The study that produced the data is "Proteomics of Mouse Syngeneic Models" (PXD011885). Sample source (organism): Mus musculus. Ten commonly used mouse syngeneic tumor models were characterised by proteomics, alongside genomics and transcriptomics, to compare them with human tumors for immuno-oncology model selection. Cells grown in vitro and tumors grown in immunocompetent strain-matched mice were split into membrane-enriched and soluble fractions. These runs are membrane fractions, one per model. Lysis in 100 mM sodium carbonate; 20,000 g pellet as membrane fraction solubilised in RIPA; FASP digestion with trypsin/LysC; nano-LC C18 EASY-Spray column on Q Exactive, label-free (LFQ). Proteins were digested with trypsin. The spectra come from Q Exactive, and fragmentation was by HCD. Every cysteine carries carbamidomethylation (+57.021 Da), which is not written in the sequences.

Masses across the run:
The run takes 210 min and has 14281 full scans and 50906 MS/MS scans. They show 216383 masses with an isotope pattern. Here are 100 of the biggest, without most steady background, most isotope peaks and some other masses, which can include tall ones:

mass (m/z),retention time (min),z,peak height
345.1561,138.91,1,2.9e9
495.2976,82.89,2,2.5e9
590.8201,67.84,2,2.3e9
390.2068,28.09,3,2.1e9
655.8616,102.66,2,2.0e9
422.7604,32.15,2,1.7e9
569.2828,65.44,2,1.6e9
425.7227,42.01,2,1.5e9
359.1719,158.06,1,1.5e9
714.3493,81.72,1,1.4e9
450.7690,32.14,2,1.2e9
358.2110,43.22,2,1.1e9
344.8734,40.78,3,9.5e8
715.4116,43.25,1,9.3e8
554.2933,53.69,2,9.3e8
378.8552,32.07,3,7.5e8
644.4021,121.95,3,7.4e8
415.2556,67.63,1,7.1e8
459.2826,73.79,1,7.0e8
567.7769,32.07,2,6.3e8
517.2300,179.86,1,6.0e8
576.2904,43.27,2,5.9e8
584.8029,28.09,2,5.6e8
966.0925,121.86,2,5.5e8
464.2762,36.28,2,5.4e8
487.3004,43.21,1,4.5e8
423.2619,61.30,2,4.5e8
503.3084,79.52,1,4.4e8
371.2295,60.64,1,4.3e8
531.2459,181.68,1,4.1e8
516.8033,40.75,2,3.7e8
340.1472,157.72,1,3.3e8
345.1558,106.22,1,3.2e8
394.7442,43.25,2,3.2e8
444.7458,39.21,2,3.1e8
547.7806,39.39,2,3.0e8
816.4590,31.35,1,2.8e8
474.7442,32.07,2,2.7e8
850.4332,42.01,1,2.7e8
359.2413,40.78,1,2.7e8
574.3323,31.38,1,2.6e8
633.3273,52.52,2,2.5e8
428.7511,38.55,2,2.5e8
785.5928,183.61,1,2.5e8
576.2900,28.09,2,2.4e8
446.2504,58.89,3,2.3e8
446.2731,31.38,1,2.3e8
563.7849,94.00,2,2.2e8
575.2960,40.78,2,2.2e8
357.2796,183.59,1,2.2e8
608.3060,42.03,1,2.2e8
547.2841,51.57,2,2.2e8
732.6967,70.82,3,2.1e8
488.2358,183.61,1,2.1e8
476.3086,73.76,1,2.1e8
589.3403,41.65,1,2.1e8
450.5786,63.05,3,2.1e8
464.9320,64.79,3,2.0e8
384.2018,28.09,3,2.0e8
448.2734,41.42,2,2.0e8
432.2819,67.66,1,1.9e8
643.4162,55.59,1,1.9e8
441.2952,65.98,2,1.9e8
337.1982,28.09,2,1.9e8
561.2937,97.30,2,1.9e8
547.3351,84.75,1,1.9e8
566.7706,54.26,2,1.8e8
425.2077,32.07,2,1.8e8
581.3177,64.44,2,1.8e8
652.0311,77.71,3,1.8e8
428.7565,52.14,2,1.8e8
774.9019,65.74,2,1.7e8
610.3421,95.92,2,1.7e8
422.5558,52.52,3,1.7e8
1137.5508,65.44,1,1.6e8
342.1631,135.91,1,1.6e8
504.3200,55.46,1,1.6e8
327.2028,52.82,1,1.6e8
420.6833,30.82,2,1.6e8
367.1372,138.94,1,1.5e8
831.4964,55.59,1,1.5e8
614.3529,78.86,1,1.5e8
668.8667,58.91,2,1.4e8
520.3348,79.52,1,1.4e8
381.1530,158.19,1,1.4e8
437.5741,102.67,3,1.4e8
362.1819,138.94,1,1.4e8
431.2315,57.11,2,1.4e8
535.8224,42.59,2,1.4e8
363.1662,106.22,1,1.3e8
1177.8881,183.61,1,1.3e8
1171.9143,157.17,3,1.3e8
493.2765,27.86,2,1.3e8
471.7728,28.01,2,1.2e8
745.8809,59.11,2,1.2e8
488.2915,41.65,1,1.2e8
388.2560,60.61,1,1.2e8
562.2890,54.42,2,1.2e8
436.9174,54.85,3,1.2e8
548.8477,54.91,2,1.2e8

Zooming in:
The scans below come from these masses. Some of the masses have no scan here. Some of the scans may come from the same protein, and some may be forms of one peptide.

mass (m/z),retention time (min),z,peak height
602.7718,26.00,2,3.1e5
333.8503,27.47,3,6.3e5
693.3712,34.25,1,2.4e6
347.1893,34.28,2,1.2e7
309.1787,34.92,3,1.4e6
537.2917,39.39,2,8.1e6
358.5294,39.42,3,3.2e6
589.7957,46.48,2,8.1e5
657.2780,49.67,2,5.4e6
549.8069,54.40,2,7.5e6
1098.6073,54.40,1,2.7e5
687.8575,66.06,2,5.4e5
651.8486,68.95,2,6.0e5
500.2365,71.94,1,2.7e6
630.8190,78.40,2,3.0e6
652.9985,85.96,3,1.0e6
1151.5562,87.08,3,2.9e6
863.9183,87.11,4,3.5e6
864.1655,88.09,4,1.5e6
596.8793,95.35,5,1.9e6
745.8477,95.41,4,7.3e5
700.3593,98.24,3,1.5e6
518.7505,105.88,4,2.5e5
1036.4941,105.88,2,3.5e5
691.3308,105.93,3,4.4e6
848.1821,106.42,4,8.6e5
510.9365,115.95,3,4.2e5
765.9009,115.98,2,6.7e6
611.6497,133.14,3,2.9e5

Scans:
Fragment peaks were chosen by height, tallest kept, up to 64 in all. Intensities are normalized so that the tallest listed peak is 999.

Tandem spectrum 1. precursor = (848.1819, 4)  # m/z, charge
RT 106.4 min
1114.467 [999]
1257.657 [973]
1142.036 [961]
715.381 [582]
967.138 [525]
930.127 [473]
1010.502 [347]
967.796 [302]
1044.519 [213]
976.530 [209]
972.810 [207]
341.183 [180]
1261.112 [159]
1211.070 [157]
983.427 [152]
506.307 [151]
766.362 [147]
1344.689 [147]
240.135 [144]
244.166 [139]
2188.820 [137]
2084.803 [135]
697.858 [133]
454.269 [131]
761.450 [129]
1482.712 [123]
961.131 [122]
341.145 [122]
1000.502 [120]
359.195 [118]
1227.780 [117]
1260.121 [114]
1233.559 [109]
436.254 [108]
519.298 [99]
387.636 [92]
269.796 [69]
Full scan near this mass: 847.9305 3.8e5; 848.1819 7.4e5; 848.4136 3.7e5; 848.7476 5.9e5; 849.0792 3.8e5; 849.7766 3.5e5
Matches:
* GSLTLQGLVVHPGIMDCQHSPEIQVLCSSPK as its M+2 isotope	possible
Protein: human endogenous retrovirus K endopeptidase (gag, Q7TQ38), if the peptide is right
Identified fragments:
mz,ion
240.135,b3-H2O
244.166,y2
341.183,b4-H2O
359.195,b4
454.269,b5-H2O
930.127,y25+++
972.810,y26+++
1010.502,y27+++
1142.036,y20++
1257.657,y11
1344.689,y12

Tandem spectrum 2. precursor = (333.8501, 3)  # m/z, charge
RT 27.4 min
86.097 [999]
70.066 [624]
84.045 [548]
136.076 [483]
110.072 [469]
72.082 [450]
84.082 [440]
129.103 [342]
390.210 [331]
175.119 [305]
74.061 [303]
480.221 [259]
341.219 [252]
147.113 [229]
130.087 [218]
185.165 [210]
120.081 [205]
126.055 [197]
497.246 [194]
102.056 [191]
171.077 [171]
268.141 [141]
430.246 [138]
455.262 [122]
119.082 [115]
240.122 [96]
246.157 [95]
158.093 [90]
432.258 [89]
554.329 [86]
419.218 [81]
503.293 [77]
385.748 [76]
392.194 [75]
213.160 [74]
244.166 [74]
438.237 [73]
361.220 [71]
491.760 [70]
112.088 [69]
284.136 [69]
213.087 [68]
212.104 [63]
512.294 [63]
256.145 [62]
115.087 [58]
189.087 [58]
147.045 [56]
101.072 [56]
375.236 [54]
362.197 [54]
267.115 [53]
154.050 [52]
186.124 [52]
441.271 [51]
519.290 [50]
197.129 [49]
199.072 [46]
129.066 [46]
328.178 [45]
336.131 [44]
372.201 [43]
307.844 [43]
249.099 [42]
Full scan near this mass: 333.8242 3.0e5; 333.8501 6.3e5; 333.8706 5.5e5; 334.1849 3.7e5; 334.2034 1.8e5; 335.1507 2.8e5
Matches:
* QRPDLGSAR	confident
Protein: DNA replication licensing factor MCM4 (Mcm4, P49717)
Identified fragments:
mz,ion
70.066,immonium P
84.045,immonium Q-NH3
86.097,immonium L/I
101.072,a1
112.088,immonium R-NH3
158.093,y1-NH3
175.119,y1
240.122,b4-H2O++
246.157,y2
268.141,b2-NH3
328.178,p-NH3+++
372.201,y4-H2O
390.210,y4
480.221,b4-NH3
497.246,b4
503.293,y5

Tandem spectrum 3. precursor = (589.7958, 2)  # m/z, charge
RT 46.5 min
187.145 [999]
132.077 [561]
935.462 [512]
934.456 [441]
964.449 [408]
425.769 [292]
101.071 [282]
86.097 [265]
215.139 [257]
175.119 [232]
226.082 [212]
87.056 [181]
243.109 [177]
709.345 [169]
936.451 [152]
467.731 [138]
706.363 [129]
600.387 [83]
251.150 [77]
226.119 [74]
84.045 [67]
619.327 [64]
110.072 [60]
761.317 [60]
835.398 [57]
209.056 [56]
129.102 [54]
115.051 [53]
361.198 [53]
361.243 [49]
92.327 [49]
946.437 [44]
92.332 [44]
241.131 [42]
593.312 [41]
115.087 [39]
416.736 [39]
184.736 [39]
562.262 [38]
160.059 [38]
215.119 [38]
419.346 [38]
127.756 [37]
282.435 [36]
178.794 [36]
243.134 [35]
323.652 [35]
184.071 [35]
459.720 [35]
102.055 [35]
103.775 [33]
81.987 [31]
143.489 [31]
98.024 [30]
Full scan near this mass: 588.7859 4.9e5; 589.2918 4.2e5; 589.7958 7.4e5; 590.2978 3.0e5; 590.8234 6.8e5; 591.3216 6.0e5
Matches:
* TIEESEETLK	probable
Protein: Structural maintenance of chromosomes protein 2 (Smc2, Q8CG48)
Identified fragments:
mz,ion
84.045,immonium E-H2O
86.097,immonium L/I
102.055,immonium E
129.102,y1-H2O
187.145,a2
215.139,b2
361.243,y3
619.327,y5
706.363,y6
835.398,y7
946.437,y8-H2O
964.449,y8

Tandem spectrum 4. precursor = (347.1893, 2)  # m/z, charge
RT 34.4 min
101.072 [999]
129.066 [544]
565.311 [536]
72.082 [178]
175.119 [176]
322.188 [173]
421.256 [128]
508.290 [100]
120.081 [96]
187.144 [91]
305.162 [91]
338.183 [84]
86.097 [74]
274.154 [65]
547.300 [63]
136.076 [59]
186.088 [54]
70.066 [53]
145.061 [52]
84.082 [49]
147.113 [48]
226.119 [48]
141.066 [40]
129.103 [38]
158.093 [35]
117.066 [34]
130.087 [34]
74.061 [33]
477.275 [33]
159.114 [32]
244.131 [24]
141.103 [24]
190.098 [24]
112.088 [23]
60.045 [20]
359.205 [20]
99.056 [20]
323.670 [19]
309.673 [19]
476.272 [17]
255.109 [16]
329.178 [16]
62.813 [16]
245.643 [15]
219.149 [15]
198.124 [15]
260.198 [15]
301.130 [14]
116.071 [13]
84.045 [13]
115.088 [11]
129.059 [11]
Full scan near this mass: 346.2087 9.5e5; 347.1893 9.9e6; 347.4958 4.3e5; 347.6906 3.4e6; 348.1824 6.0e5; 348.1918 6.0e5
Matches:
* GAGSVFR	confident
Protein: Large ribosomal subunit protein uL2 (Rpl8, P62918)
Identified fragments:
mz,ion
60.045,immonium S
72.082,immonium V
101.072,a2
112.088,immonium R-NH3
117.066,GS-CO internal
120.081,immonium F
129.066,b2
145.061,GS internal
158.093,a3
175.119,y1
186.088,b3
226.119,GSV-H2O internal
244.131,GSV internal
245.643,y4-H2O++
255.109,b4-H2O
274.154,y5-H2O++
305.162,y2-NH3
309.673,y6-H2O++
322.188,y2
338.183,p-H2O++
421.256,y3
508.290,y4
547.300,y5-H2O
565.311,y5

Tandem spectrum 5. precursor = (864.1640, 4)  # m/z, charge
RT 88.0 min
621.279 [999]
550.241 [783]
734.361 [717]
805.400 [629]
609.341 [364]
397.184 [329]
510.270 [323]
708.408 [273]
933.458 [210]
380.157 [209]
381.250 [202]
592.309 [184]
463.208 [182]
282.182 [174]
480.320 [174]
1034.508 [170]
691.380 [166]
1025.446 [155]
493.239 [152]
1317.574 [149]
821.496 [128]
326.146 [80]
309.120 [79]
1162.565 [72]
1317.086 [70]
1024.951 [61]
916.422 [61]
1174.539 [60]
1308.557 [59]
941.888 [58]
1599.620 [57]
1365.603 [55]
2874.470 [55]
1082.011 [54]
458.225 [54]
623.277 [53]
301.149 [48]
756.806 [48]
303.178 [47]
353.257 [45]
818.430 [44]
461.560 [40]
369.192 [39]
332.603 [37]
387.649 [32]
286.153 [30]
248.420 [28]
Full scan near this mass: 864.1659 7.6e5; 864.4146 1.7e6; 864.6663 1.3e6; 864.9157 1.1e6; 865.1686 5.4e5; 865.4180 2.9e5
Matches:
* NNPAIVVIGNN[Deamidated]GQINYDHQNDGATQALASCQR	possible
* NNPAIVVIGNNGQINYDHQN[Deamidated]DGATQALASCQR	unlikely
* NNPAIVVIGNNGQIN[Deamidated]YDHQNDGATQALASCQR	unlikely
* NNPAIVVIGN[Deamidated]NGQINYDHQNDGATQALASCQR	unlikely
Same sequence; the site is what is uncertain.
Protein: Protein ERGIC-53 (Lman1, Q9D0F3)
Identified fragments (first sequence):
mz,ion
282.182,PAI internal
286.153,y2-NH3
301.149,ATQ internal
303.178,y2
309.120,b3-NH3
326.146,b3
369.192,a4
380.157,b4-NH3
381.250,PAIV internal
397.184,b4
458.225,y8-H2O++
463.208,y3
480.320,PAIVV internal
493.239,b5-NH3
510.270,b5
550.241,y4
592.309,b6-NH3
609.341,b6
621.279,y5
691.380,b7-NH3
708.408,b7
734.361,y6
805.400,y7
821.496,b8
916.422,y8-NH3
933.458,y8
1024.951,y18++
1034.508,y9
1162.565,y11
1308.557,y24-NH3++
1317.086,y24++

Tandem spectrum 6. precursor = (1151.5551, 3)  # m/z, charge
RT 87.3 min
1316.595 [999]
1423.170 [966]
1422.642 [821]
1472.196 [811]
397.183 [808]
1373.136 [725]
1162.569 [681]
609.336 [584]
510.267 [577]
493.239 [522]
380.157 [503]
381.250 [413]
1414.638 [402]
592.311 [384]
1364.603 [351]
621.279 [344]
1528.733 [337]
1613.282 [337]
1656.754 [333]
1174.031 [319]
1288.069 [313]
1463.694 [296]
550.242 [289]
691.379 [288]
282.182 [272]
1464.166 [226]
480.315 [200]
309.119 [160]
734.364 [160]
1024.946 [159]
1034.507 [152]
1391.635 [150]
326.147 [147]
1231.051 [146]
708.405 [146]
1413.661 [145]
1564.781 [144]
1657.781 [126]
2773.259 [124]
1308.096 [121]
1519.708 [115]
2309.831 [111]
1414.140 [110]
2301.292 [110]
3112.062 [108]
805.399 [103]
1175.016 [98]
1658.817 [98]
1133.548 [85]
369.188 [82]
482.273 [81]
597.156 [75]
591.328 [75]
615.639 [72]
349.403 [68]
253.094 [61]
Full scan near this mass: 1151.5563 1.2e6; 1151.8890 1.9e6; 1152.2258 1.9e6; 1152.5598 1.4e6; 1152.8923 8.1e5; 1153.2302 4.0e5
Matches:
* NNPAIVVIGNNGQINYDHQNDGATQALASCQR	confident
Protein: Protein ERGIC-53 (Lman1, Q9D0F3)
Identified fragments:
mz,ion
253.094,DH internal
282.182,PAI internal
309.119,b3-NH3
326.147,b3
369.188,a4
380.157,b4-NH3
381.250,PAIV internal
397.183,b4
482.273,a5
493.239,b5-NH3
510.267,b5
550.242,y4
591.328,b6-H2O
592.311,b6-NH3
609.336,b6
621.279,y5
691.379,b7-NH3
708.405,b7
734.364,y6
805.399,y7
1024.946,y18++
1034.507,y9
1162.569,y11
1174.031,y21++
1231.051,y22++
1288.069,y23++
1316.595,y24++
1364.603,y25-NH3++
1373.136,y25++
1391.635,y13
1413.661,y26-H2O++
1414.140,y26-NH3++
1463.694,y27-NH3++
1472.196,y27++
1519.708,y14
1528.733,y28++
1656.754,y15

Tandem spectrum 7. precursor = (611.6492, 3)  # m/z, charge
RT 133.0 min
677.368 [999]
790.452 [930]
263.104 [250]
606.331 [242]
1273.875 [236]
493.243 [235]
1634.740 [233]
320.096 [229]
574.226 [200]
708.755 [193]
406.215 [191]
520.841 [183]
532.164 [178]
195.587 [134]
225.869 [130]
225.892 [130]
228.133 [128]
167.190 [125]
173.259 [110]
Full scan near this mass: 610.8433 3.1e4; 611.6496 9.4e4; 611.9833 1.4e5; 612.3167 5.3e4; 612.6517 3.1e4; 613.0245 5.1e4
Matches:
* GNCEIINELLAISMQK	probable
Protein: SHC SH2 domain-binding protein 1 (Shcbp1, Q9Z179)
Identified fragments:
mz,ion
228.133,IN internal
406.215,y3
493.243,y4
574.226,b5
606.331,y5
677.368,y6
790.452,y7

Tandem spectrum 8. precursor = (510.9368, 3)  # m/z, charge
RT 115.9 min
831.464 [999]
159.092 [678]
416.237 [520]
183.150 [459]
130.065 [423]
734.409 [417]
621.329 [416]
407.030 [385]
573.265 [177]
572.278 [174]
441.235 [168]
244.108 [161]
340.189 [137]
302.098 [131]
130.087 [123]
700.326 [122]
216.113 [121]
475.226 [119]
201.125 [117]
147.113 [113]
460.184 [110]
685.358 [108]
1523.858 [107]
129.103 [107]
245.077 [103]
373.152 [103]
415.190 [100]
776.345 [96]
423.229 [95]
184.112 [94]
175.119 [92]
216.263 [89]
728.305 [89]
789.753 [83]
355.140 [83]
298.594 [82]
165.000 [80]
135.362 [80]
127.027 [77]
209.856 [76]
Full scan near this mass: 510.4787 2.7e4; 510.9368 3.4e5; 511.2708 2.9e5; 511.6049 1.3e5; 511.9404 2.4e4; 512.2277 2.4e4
Matches:
* LDEGWVPLETMIK	probable
Protein: Lupus La protein homolog (Ssb, P32067)
Identified fragments:
mz,ion
129.103,y1-H2O
130.087,y1-NH3
147.113,y1
159.092,immonium W
201.125,a2
216.113,GW-CO internal
244.108,GW internal
245.077,DE internal
302.098,DEG internal
340.189,PLE internal
355.140,EGW-H2O internal
373.152,EGW internal
415.190,b4
416.237,y7++
441.235,PLET internal
475.226,LETM internal
572.278,PLETM internal
621.329,y5
685.358,PLETMI internal
700.326,b6
734.409,y6
831.464,y7

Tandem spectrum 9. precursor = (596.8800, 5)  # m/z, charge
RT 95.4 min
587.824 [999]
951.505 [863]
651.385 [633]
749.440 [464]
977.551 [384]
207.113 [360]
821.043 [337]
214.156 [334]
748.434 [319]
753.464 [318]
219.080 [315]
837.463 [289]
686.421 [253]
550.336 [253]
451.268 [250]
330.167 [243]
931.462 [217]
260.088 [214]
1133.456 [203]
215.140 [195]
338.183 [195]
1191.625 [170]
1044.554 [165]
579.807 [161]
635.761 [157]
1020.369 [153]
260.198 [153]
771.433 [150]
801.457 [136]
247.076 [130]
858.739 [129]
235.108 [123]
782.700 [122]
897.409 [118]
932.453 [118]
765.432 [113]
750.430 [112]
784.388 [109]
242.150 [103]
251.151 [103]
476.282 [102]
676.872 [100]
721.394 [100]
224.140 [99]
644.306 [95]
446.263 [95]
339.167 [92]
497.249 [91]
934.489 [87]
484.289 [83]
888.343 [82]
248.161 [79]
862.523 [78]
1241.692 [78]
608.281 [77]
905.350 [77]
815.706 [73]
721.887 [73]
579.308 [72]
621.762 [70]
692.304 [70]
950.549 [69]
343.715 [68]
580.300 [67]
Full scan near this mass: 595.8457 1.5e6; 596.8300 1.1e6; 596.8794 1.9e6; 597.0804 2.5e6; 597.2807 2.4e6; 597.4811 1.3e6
Matches:
* FSGDLDDQTCREDLHFLFSNHGEIK	probable
Protein: Lupus La protein homolog (Ssb, P32067)
Identified fragments:
mz,ion
207.113,a2
235.108,b2
260.198,y2
446.263,y4
721.394,y12++
782.700,y19+++
784.388,y7
821.043,y20+++
858.739,y21+++
931.462,y8
1044.554,y9
1191.625,y10
Likely co-fragmented peptide: QINWTVLYR (2+), giving b2 242.150, y2 338.183, y3 451.268, y4 550.336, y5 651.385, y6 837.463, y7 951.505

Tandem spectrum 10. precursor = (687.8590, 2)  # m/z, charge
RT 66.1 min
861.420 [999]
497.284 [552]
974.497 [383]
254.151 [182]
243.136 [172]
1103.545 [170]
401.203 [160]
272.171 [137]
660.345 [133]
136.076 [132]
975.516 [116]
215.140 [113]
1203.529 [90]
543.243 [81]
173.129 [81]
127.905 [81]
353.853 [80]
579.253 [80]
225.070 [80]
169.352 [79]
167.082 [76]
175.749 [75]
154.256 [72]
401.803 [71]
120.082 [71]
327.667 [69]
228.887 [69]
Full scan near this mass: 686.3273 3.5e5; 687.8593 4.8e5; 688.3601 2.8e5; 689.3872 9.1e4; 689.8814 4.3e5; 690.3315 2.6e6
Matches:
* ASIEISNYPQPR	probable
Protein: Phospholipid-transporting ATPase ABCA3 (Abca3, Q8R420)
Identified fragments:
mz,ion
136.076,immonium Y
215.140,IE-CO internal
243.136,IE internal
254.151,b3-H2O
272.171,y2
401.203,b4
497.284,y4
660.345,y5
861.420,y7
974.497,y8
1103.545,b10

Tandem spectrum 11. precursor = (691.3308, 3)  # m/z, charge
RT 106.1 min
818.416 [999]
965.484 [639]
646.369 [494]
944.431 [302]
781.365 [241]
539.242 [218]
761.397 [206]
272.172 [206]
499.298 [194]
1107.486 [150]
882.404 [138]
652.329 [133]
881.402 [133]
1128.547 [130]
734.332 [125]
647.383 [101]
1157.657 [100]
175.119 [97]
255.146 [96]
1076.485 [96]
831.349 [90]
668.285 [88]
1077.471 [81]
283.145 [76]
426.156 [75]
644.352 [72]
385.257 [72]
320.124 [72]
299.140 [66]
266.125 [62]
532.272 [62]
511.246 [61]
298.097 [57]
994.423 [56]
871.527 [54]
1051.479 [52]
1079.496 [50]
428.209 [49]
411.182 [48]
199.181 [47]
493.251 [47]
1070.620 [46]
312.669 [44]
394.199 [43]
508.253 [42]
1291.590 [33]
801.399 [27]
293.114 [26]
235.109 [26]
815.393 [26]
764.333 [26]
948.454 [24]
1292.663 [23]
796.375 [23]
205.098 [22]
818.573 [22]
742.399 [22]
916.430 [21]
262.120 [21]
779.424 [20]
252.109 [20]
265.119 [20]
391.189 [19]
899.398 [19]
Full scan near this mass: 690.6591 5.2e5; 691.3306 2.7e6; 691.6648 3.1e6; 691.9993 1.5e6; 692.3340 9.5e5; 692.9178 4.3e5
Matches:
* ICHQIEYYFGDFNLPR	confident
Protein: Lupus La protein homolog (Ssb, P32067)
Identified fragments:
mz,ion
175.119,y1
205.098,FG internal
255.146,y2-NH3
262.120,FN internal
265.119,EY-CO internal
266.125,HQ internal
272.172,y2
293.114,EY internal
298.097,CH internal
320.124,FGD internal
385.257,y3
391.189,b6++
411.182,b3
426.156,CHQ internal
499.298,y4
508.253,HQIE internal
511.246,a4
539.242,b4
646.369,y5
652.329,b5
761.397,y6
764.333,b6-NH3
781.365,b6
801.399,y7-NH3
818.416,y7
916.430,a7
944.431,b7
948.454,y8-NH3
965.484,y8
1079.496,a8
1107.486,b8
1128.547,y9

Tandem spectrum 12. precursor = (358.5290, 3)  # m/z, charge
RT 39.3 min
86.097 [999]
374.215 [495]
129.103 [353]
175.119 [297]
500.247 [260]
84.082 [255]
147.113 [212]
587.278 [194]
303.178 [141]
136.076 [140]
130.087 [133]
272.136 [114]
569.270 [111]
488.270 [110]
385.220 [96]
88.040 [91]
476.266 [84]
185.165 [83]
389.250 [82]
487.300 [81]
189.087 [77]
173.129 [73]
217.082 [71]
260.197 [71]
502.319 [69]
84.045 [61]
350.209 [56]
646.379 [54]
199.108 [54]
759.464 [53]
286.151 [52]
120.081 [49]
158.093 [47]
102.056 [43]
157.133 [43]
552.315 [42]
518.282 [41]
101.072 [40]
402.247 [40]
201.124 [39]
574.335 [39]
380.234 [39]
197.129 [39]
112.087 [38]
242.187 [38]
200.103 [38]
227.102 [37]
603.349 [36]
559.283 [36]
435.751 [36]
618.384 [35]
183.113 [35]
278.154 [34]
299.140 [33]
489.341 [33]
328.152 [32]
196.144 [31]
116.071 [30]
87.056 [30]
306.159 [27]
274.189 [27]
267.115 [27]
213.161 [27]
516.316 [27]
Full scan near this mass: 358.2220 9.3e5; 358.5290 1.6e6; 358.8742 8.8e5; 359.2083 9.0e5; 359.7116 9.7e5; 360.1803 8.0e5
Matches:
* RDIDSLAQR	confident
Protein: Protein ERGIC-53 (Lman1, Q9D0F3)
Identified fragments:
mz,ion
84.045,immonium Q-NH3
86.097,immonium L/I
88.040,immonium D
101.072,immonium Q
112.087,immonium R-NH3
158.093,y1-NH3
173.129,SL-CO internal
175.119,y1
183.113,SL-H2O internal
200.103,AQ internal
201.124,SL internal
272.136,b2
286.151,y2-NH3
303.178,y2
374.215,y3
385.220,b3
487.300,y4
500.247,b4
559.283,a5
569.270,b5-H2O
574.335,y5
587.278,b5

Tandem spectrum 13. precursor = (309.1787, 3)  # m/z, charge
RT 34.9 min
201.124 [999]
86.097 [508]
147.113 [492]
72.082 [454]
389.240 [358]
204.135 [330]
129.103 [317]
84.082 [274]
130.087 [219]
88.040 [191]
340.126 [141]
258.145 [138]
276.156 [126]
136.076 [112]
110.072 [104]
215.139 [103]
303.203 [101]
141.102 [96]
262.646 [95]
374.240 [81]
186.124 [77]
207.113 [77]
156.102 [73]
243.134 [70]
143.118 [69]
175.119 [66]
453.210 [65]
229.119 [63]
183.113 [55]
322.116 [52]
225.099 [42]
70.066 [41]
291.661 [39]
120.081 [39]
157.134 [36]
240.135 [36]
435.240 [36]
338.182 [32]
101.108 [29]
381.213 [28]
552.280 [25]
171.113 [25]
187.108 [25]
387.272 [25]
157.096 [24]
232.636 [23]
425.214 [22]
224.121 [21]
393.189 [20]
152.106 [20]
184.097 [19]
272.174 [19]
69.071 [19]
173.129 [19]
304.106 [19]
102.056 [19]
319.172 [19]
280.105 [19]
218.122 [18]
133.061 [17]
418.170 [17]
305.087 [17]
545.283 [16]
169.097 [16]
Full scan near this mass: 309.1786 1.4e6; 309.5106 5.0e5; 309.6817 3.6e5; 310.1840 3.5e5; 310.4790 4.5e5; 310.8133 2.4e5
Matches:
* DSHLVAVGK	probable
Protein: Deoxyribonuclease-1 (Dnase1, P49183)
Identified fragments:
mz,ion
72.082,immonium V
84.082,immonium K-NH3
86.097,immonium L/I
88.040,a1
101.108,immonium K
110.072,immonium H
129.103,y1-H2O
130.087,y1-NH3
143.118,VA-CO internal
147.113,y1
152.106,y3++
157.096,VG internal
171.113,VA internal
186.124,y2-H2O
187.108,y2-NH3
204.135,y2
225.099,SH internal
303.203,y3
322.116,b3-H2O
338.182,SHL internal
340.126,b3
374.240,y4
425.214,a4
453.210,b4
552.280,b5

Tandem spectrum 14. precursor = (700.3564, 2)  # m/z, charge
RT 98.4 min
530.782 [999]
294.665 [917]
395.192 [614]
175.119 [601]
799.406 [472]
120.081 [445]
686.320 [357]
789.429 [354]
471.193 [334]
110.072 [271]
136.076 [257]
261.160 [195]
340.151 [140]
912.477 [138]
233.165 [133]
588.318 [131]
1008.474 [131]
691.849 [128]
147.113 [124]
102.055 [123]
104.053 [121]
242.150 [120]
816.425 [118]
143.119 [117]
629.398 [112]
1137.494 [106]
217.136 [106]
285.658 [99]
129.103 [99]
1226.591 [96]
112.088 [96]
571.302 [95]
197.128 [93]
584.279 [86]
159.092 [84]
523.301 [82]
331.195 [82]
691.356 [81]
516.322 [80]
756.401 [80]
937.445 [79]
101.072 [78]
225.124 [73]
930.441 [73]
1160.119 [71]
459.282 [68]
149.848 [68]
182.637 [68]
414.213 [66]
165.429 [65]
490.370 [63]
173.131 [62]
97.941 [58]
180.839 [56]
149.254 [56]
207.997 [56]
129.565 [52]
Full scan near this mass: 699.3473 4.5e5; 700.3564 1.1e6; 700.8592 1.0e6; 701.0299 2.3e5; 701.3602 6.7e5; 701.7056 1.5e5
Matches:
* [Gln->pyro-Glu]-QLDMILDEQRR	confident
Protein: Protein ERGIC-53 (Lman1, Q9D0F3)
Identified fragments:
mz,ion
101.072,immonium Q
102.055,immonium E
104.053,immonium M
112.088,immonium R-NH3
175.119,y1
197.128,a2
225.124,b2
340.151,b3
414.213,EQR internal
459.282,y3
471.193,b4
530.782,y8++
571.302,y4-NH3
584.279,b5
588.318,y4
686.320,y5-NH3
691.356,p-H2O++
691.849,p-NH3++
799.406,y6-NH3
816.425,y6
912.477,y7-NH3

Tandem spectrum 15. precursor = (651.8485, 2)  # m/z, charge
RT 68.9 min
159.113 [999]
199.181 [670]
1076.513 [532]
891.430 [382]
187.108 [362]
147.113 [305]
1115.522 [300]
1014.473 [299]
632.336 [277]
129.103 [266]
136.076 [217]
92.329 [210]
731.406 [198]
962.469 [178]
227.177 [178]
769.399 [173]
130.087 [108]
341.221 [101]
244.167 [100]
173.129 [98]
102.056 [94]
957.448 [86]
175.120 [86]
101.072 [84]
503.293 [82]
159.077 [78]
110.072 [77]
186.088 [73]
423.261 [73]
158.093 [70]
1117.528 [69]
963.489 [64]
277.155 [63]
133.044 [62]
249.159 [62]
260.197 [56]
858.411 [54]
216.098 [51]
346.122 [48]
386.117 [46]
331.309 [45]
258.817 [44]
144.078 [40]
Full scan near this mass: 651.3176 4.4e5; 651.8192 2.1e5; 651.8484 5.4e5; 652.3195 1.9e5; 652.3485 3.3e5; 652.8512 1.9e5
Matches:
* LINACVENTLR	confident
Protein: Phospholipid-transporting ATPase ABCA3 (Abca3, Q8R420)
Identified fragments:
mz,ion
102.056,immonium E
133.044,immonium C(cam)
158.093,y1-NH3
175.120,y1
199.181,a2
227.177,b2
341.221,b3
503.293,y4
632.336,y5
731.406,y6
891.430,y7
962.469,y8
1076.513,y9

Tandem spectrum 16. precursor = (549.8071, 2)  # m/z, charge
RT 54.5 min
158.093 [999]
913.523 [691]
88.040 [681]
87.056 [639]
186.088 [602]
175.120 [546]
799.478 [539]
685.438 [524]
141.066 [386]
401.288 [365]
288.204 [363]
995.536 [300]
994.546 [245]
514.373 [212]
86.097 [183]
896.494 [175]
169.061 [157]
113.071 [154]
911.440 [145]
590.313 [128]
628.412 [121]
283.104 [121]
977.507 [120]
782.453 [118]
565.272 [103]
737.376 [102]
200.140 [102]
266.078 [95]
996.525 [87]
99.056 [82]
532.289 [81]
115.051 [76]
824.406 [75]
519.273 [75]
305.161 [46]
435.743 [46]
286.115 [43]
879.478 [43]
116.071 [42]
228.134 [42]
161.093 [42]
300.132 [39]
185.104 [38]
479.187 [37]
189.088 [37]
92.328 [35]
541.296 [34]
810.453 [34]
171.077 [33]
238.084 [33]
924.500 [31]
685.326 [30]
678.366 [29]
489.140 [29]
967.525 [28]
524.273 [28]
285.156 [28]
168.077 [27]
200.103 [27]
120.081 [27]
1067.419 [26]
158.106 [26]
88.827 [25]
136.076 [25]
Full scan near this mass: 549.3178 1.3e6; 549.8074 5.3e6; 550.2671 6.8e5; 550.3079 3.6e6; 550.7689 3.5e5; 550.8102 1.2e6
Matches:
* NANNGNLLLR	confident
Protein: Lupus La protein homolog (Ssb, P32067)
Identified fragments:
mz,ion
86.097,immonium L/I
87.056,a1
158.093,a2
168.077,b2-H2O
169.061,b2-NH3
175.120,y1
186.088,b2
200.140,NL-CO internal
228.134,NL internal
283.104,b3-NH3
285.156,GNL internal
286.115,NNG internal
288.204,y2
300.132,b3
401.288,y3
514.373,y4
541.296,p-NH3++
628.412,y5
685.438,y6
782.453,y7-NH3
799.478,y7
896.494,y8-NH3
913.523,y8
924.500,b9
967.525,y9-NH3

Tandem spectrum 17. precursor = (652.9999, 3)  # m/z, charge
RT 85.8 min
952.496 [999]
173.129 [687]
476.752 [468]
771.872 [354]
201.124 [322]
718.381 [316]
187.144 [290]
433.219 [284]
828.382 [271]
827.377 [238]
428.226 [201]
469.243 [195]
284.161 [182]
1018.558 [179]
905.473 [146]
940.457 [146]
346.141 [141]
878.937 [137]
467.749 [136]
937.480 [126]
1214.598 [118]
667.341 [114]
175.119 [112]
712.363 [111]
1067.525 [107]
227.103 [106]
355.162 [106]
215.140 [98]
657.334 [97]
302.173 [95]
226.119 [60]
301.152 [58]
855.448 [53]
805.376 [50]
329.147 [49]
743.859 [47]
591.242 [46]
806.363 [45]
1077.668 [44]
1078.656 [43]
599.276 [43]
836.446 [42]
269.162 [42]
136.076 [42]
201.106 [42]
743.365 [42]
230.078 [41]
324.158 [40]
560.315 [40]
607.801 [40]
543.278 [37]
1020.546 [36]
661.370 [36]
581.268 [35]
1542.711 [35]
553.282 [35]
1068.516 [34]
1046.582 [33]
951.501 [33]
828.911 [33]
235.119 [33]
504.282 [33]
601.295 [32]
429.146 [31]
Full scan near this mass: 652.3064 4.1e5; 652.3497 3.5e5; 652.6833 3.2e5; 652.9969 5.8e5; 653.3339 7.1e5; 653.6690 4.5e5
Matches:
* TVTLGGDVFDPHGTLSGGAR	confident
Protein: Structural maintenance of chromosomes protein 2 (Smc2, Q8CG48)
Identified fragments:
mz,ion
173.129,a2
175.119,y1
187.144,TL-CO internal
201.124,b2
215.140,TL internal
230.078,GGD internal
235.119,PH internal
284.161,b3-H2O
302.173,b3
329.147,GGDV internal
428.226,y9++
467.749,y10-H2O++
476.752,y10++
560.315,y6
607.801,y12++
657.334,y13++
661.370,y7
718.381,y8
743.365,y15++
771.872,y16++
855.448,y9
878.937,y18++
952.496,y10
1067.525,y11
1214.598,y12
Likely co-fragmented peptide: KVPEQPPELPQLDSQHL (3+), giving y2 269.162, y5 599.276, y6 712.363, b8 905.473, y8 937.480, b9 1018.558

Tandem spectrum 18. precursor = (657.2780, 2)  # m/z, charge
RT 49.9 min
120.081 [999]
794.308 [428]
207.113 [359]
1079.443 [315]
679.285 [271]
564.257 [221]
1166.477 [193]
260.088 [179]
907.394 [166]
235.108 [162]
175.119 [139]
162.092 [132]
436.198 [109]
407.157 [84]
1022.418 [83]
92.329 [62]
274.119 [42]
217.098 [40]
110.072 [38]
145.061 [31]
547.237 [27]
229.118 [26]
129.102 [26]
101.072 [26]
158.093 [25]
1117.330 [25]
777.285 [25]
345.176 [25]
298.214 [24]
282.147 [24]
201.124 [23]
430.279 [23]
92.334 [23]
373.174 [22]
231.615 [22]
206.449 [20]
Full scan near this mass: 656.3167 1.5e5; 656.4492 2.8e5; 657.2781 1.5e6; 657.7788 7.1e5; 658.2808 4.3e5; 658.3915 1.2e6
Matches:
* FSGDLDDQTCR	confident
Protein: Lupus La protein homolog (Ssb, P32067)
Identified fragments:
mz,ion
101.072,immonium Q
120.081,immonium F
145.061,SG internal
158.093,y1-NH3
175.119,y1
201.124,DL-CO internal
207.113,a2
217.098,b2-H2O
229.118,DL internal
235.108,b2
260.088,SGD internal
274.119,b3-H2O
373.174,SGDL internal
407.157,b4
436.198,y3
564.257,y4
679.285,y5
777.285,y6-NH3
794.308,y6
907.394,y7
1022.418,y8
1079.443,y9
1166.477,y10

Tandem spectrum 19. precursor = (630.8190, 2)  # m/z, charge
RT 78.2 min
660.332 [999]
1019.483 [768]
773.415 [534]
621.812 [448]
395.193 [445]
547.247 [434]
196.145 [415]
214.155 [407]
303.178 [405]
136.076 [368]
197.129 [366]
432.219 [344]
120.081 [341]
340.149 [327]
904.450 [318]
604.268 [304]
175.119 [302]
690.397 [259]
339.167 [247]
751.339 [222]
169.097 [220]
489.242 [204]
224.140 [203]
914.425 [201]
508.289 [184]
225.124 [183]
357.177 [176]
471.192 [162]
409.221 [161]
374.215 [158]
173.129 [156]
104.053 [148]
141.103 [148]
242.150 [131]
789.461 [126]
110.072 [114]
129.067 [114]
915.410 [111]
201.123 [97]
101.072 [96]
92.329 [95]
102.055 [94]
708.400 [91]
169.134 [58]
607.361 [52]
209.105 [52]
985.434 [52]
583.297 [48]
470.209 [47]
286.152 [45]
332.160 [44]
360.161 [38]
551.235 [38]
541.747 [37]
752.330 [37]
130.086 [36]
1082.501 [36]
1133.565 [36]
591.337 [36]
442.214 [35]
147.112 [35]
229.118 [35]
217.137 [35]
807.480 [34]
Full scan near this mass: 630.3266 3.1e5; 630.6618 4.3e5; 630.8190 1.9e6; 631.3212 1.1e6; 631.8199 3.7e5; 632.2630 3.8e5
Matches:
* QLDMILDEQR	confident
Protein: Protein ERGIC-53 (Lman1, Q9D0F3)
Identified fragments:
mz,ion
101.072,a1
102.055,immonium E
104.053,immonium M
175.119,y1
201.123,LD-CO internal
214.155,a2
224.140,b2-H2O
225.124,b2-NH3
229.118,LD internal
242.150,b2
286.152,y2-NH3
303.178,y2
339.167,b3-H2O
340.149,b3-NH3
357.177,b3
360.161,LDM internal
432.219,y3
470.209,b4-H2O
471.192,b4-NH3
547.247,y4
583.297,b5-H2O
621.812,p-H2O++
660.332,y5
773.415,y6
904.450,y7
1019.483,y8

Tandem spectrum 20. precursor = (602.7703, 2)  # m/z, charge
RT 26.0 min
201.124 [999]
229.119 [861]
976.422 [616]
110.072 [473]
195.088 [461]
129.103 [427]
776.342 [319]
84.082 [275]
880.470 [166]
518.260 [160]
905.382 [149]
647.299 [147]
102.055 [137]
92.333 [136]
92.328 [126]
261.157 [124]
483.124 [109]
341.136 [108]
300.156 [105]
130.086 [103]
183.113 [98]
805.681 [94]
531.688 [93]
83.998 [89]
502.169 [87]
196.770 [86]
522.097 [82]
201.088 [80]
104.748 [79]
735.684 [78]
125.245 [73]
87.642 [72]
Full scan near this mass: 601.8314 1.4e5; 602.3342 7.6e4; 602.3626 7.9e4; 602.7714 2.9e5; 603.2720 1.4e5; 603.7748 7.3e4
Matches:
* VEAEEEGAENK	confident
Protein: High mobility group nucleosome-binding domain-containing protein 5 (Hmgn5, Q9JL35)
Identified fragments:
mz,ion
84.082,immonium K-NH3
102.055,immonium E
129.103,y1-H2O
130.086,y1-NH3
201.088,EA internal
201.124,a2
229.119,b2
261.157,y2
300.156,b3
518.260,y5
647.299,y6
776.342,y7
905.382,y8
976.422,y9

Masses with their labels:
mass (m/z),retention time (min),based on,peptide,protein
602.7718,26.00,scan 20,VEAEEEGAENK,Hmgn5
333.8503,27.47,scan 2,QRPDLGSAR,Mcm4
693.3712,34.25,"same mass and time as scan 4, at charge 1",GAGSVFR,Rpl8
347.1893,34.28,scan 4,GAGSVFR,Rpl8
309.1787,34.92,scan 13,DSHLVAVGK,Dnase1
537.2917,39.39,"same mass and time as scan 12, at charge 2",RDIDSLAQR,Lman1
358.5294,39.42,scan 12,RDIDSLAQR,Lman1
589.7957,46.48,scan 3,TIEESEETLK,Smc2
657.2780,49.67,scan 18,FSGDLDDQTCR,Ssb
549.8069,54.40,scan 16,NANNGNLLLR,Ssb
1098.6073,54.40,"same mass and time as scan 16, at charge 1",NANNGNLLLR,Ssb
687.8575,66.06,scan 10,ASIEISNYPQPR,Abca3
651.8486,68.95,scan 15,LINACVENTLR,Abca3
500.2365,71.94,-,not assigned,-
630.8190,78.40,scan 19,QLDMILDEQR,Lman1
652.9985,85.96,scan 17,TVTLGGDVFDPHGTLSGGAR,Smc2
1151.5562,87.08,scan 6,NNPAIVVIGNNGQINYDHQNDGATQALASCQR,Lman1
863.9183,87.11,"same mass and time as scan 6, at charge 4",NNPAIVVIGNNGQINYDHQNDGATQALASCQR,Lman1
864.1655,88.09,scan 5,NNPAIVVIGNN[Deamidated]GQINYDHQNDGATQALASCQR (site uncertain),Lman1
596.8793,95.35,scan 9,FSGDLDDQTCREDLHFLFSNHGEIK,Ssb
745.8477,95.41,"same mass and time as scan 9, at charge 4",FSGDLDDQTCREDLHFLFSNHGEIK,Ssb
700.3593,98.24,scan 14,[Gln->pyro-Glu]-QLDMILDEQRR,Lman1
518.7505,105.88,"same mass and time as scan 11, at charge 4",ICHQIEYYFGDFNLPR,Ssb
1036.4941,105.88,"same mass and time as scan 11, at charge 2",ICHQIEYYFGDFNLPR,Ssb
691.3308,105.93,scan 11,ICHQIEYYFGDFNLPR,Ssb
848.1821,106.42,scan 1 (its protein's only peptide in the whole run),GSLTLQGLVVHPGIMDCQHSPEIQVLCSSPK as its M+2 isotope (uncertain),"gag, if the peptide is right (rests on one peptide)"
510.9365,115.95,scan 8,LDEGWVPLETMIK,Ssb
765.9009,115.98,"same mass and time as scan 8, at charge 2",LDEGWVPLETMIK,Ssb
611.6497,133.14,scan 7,GNCEIINELLAISMQK,Shcbp1

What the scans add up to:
- Scans 3 and 17: 2 peptides of Structural maintenance of chromosomes protein 2 (Smc2, Q8CG48). These scans cover residues 649-668 and 751-760 of its 1191 residues.
- Scans 5, 6, 12, 14 and 19: 4 peptides of Protein ERGIC-53 (Lman1, Q9D0F3). These scans cover residues 169-200, 359-369 and 455-463 of its 517 residues.
- Scans 8, 9, 11, 16 and 18: 5 peptides of Lupus La protein homolog (Ssb, P32067). These scans cover residues 17-32, 42-54, 235-259 and 287-296 of its 415 residues.
- Scans 10 and 15: 2 peptides of Phospholipid-transporting ATPase ABCA3 (Abca3, Q8R420). These scans cover residues 1070-1081 and 1490-1500 of its 1704 residues.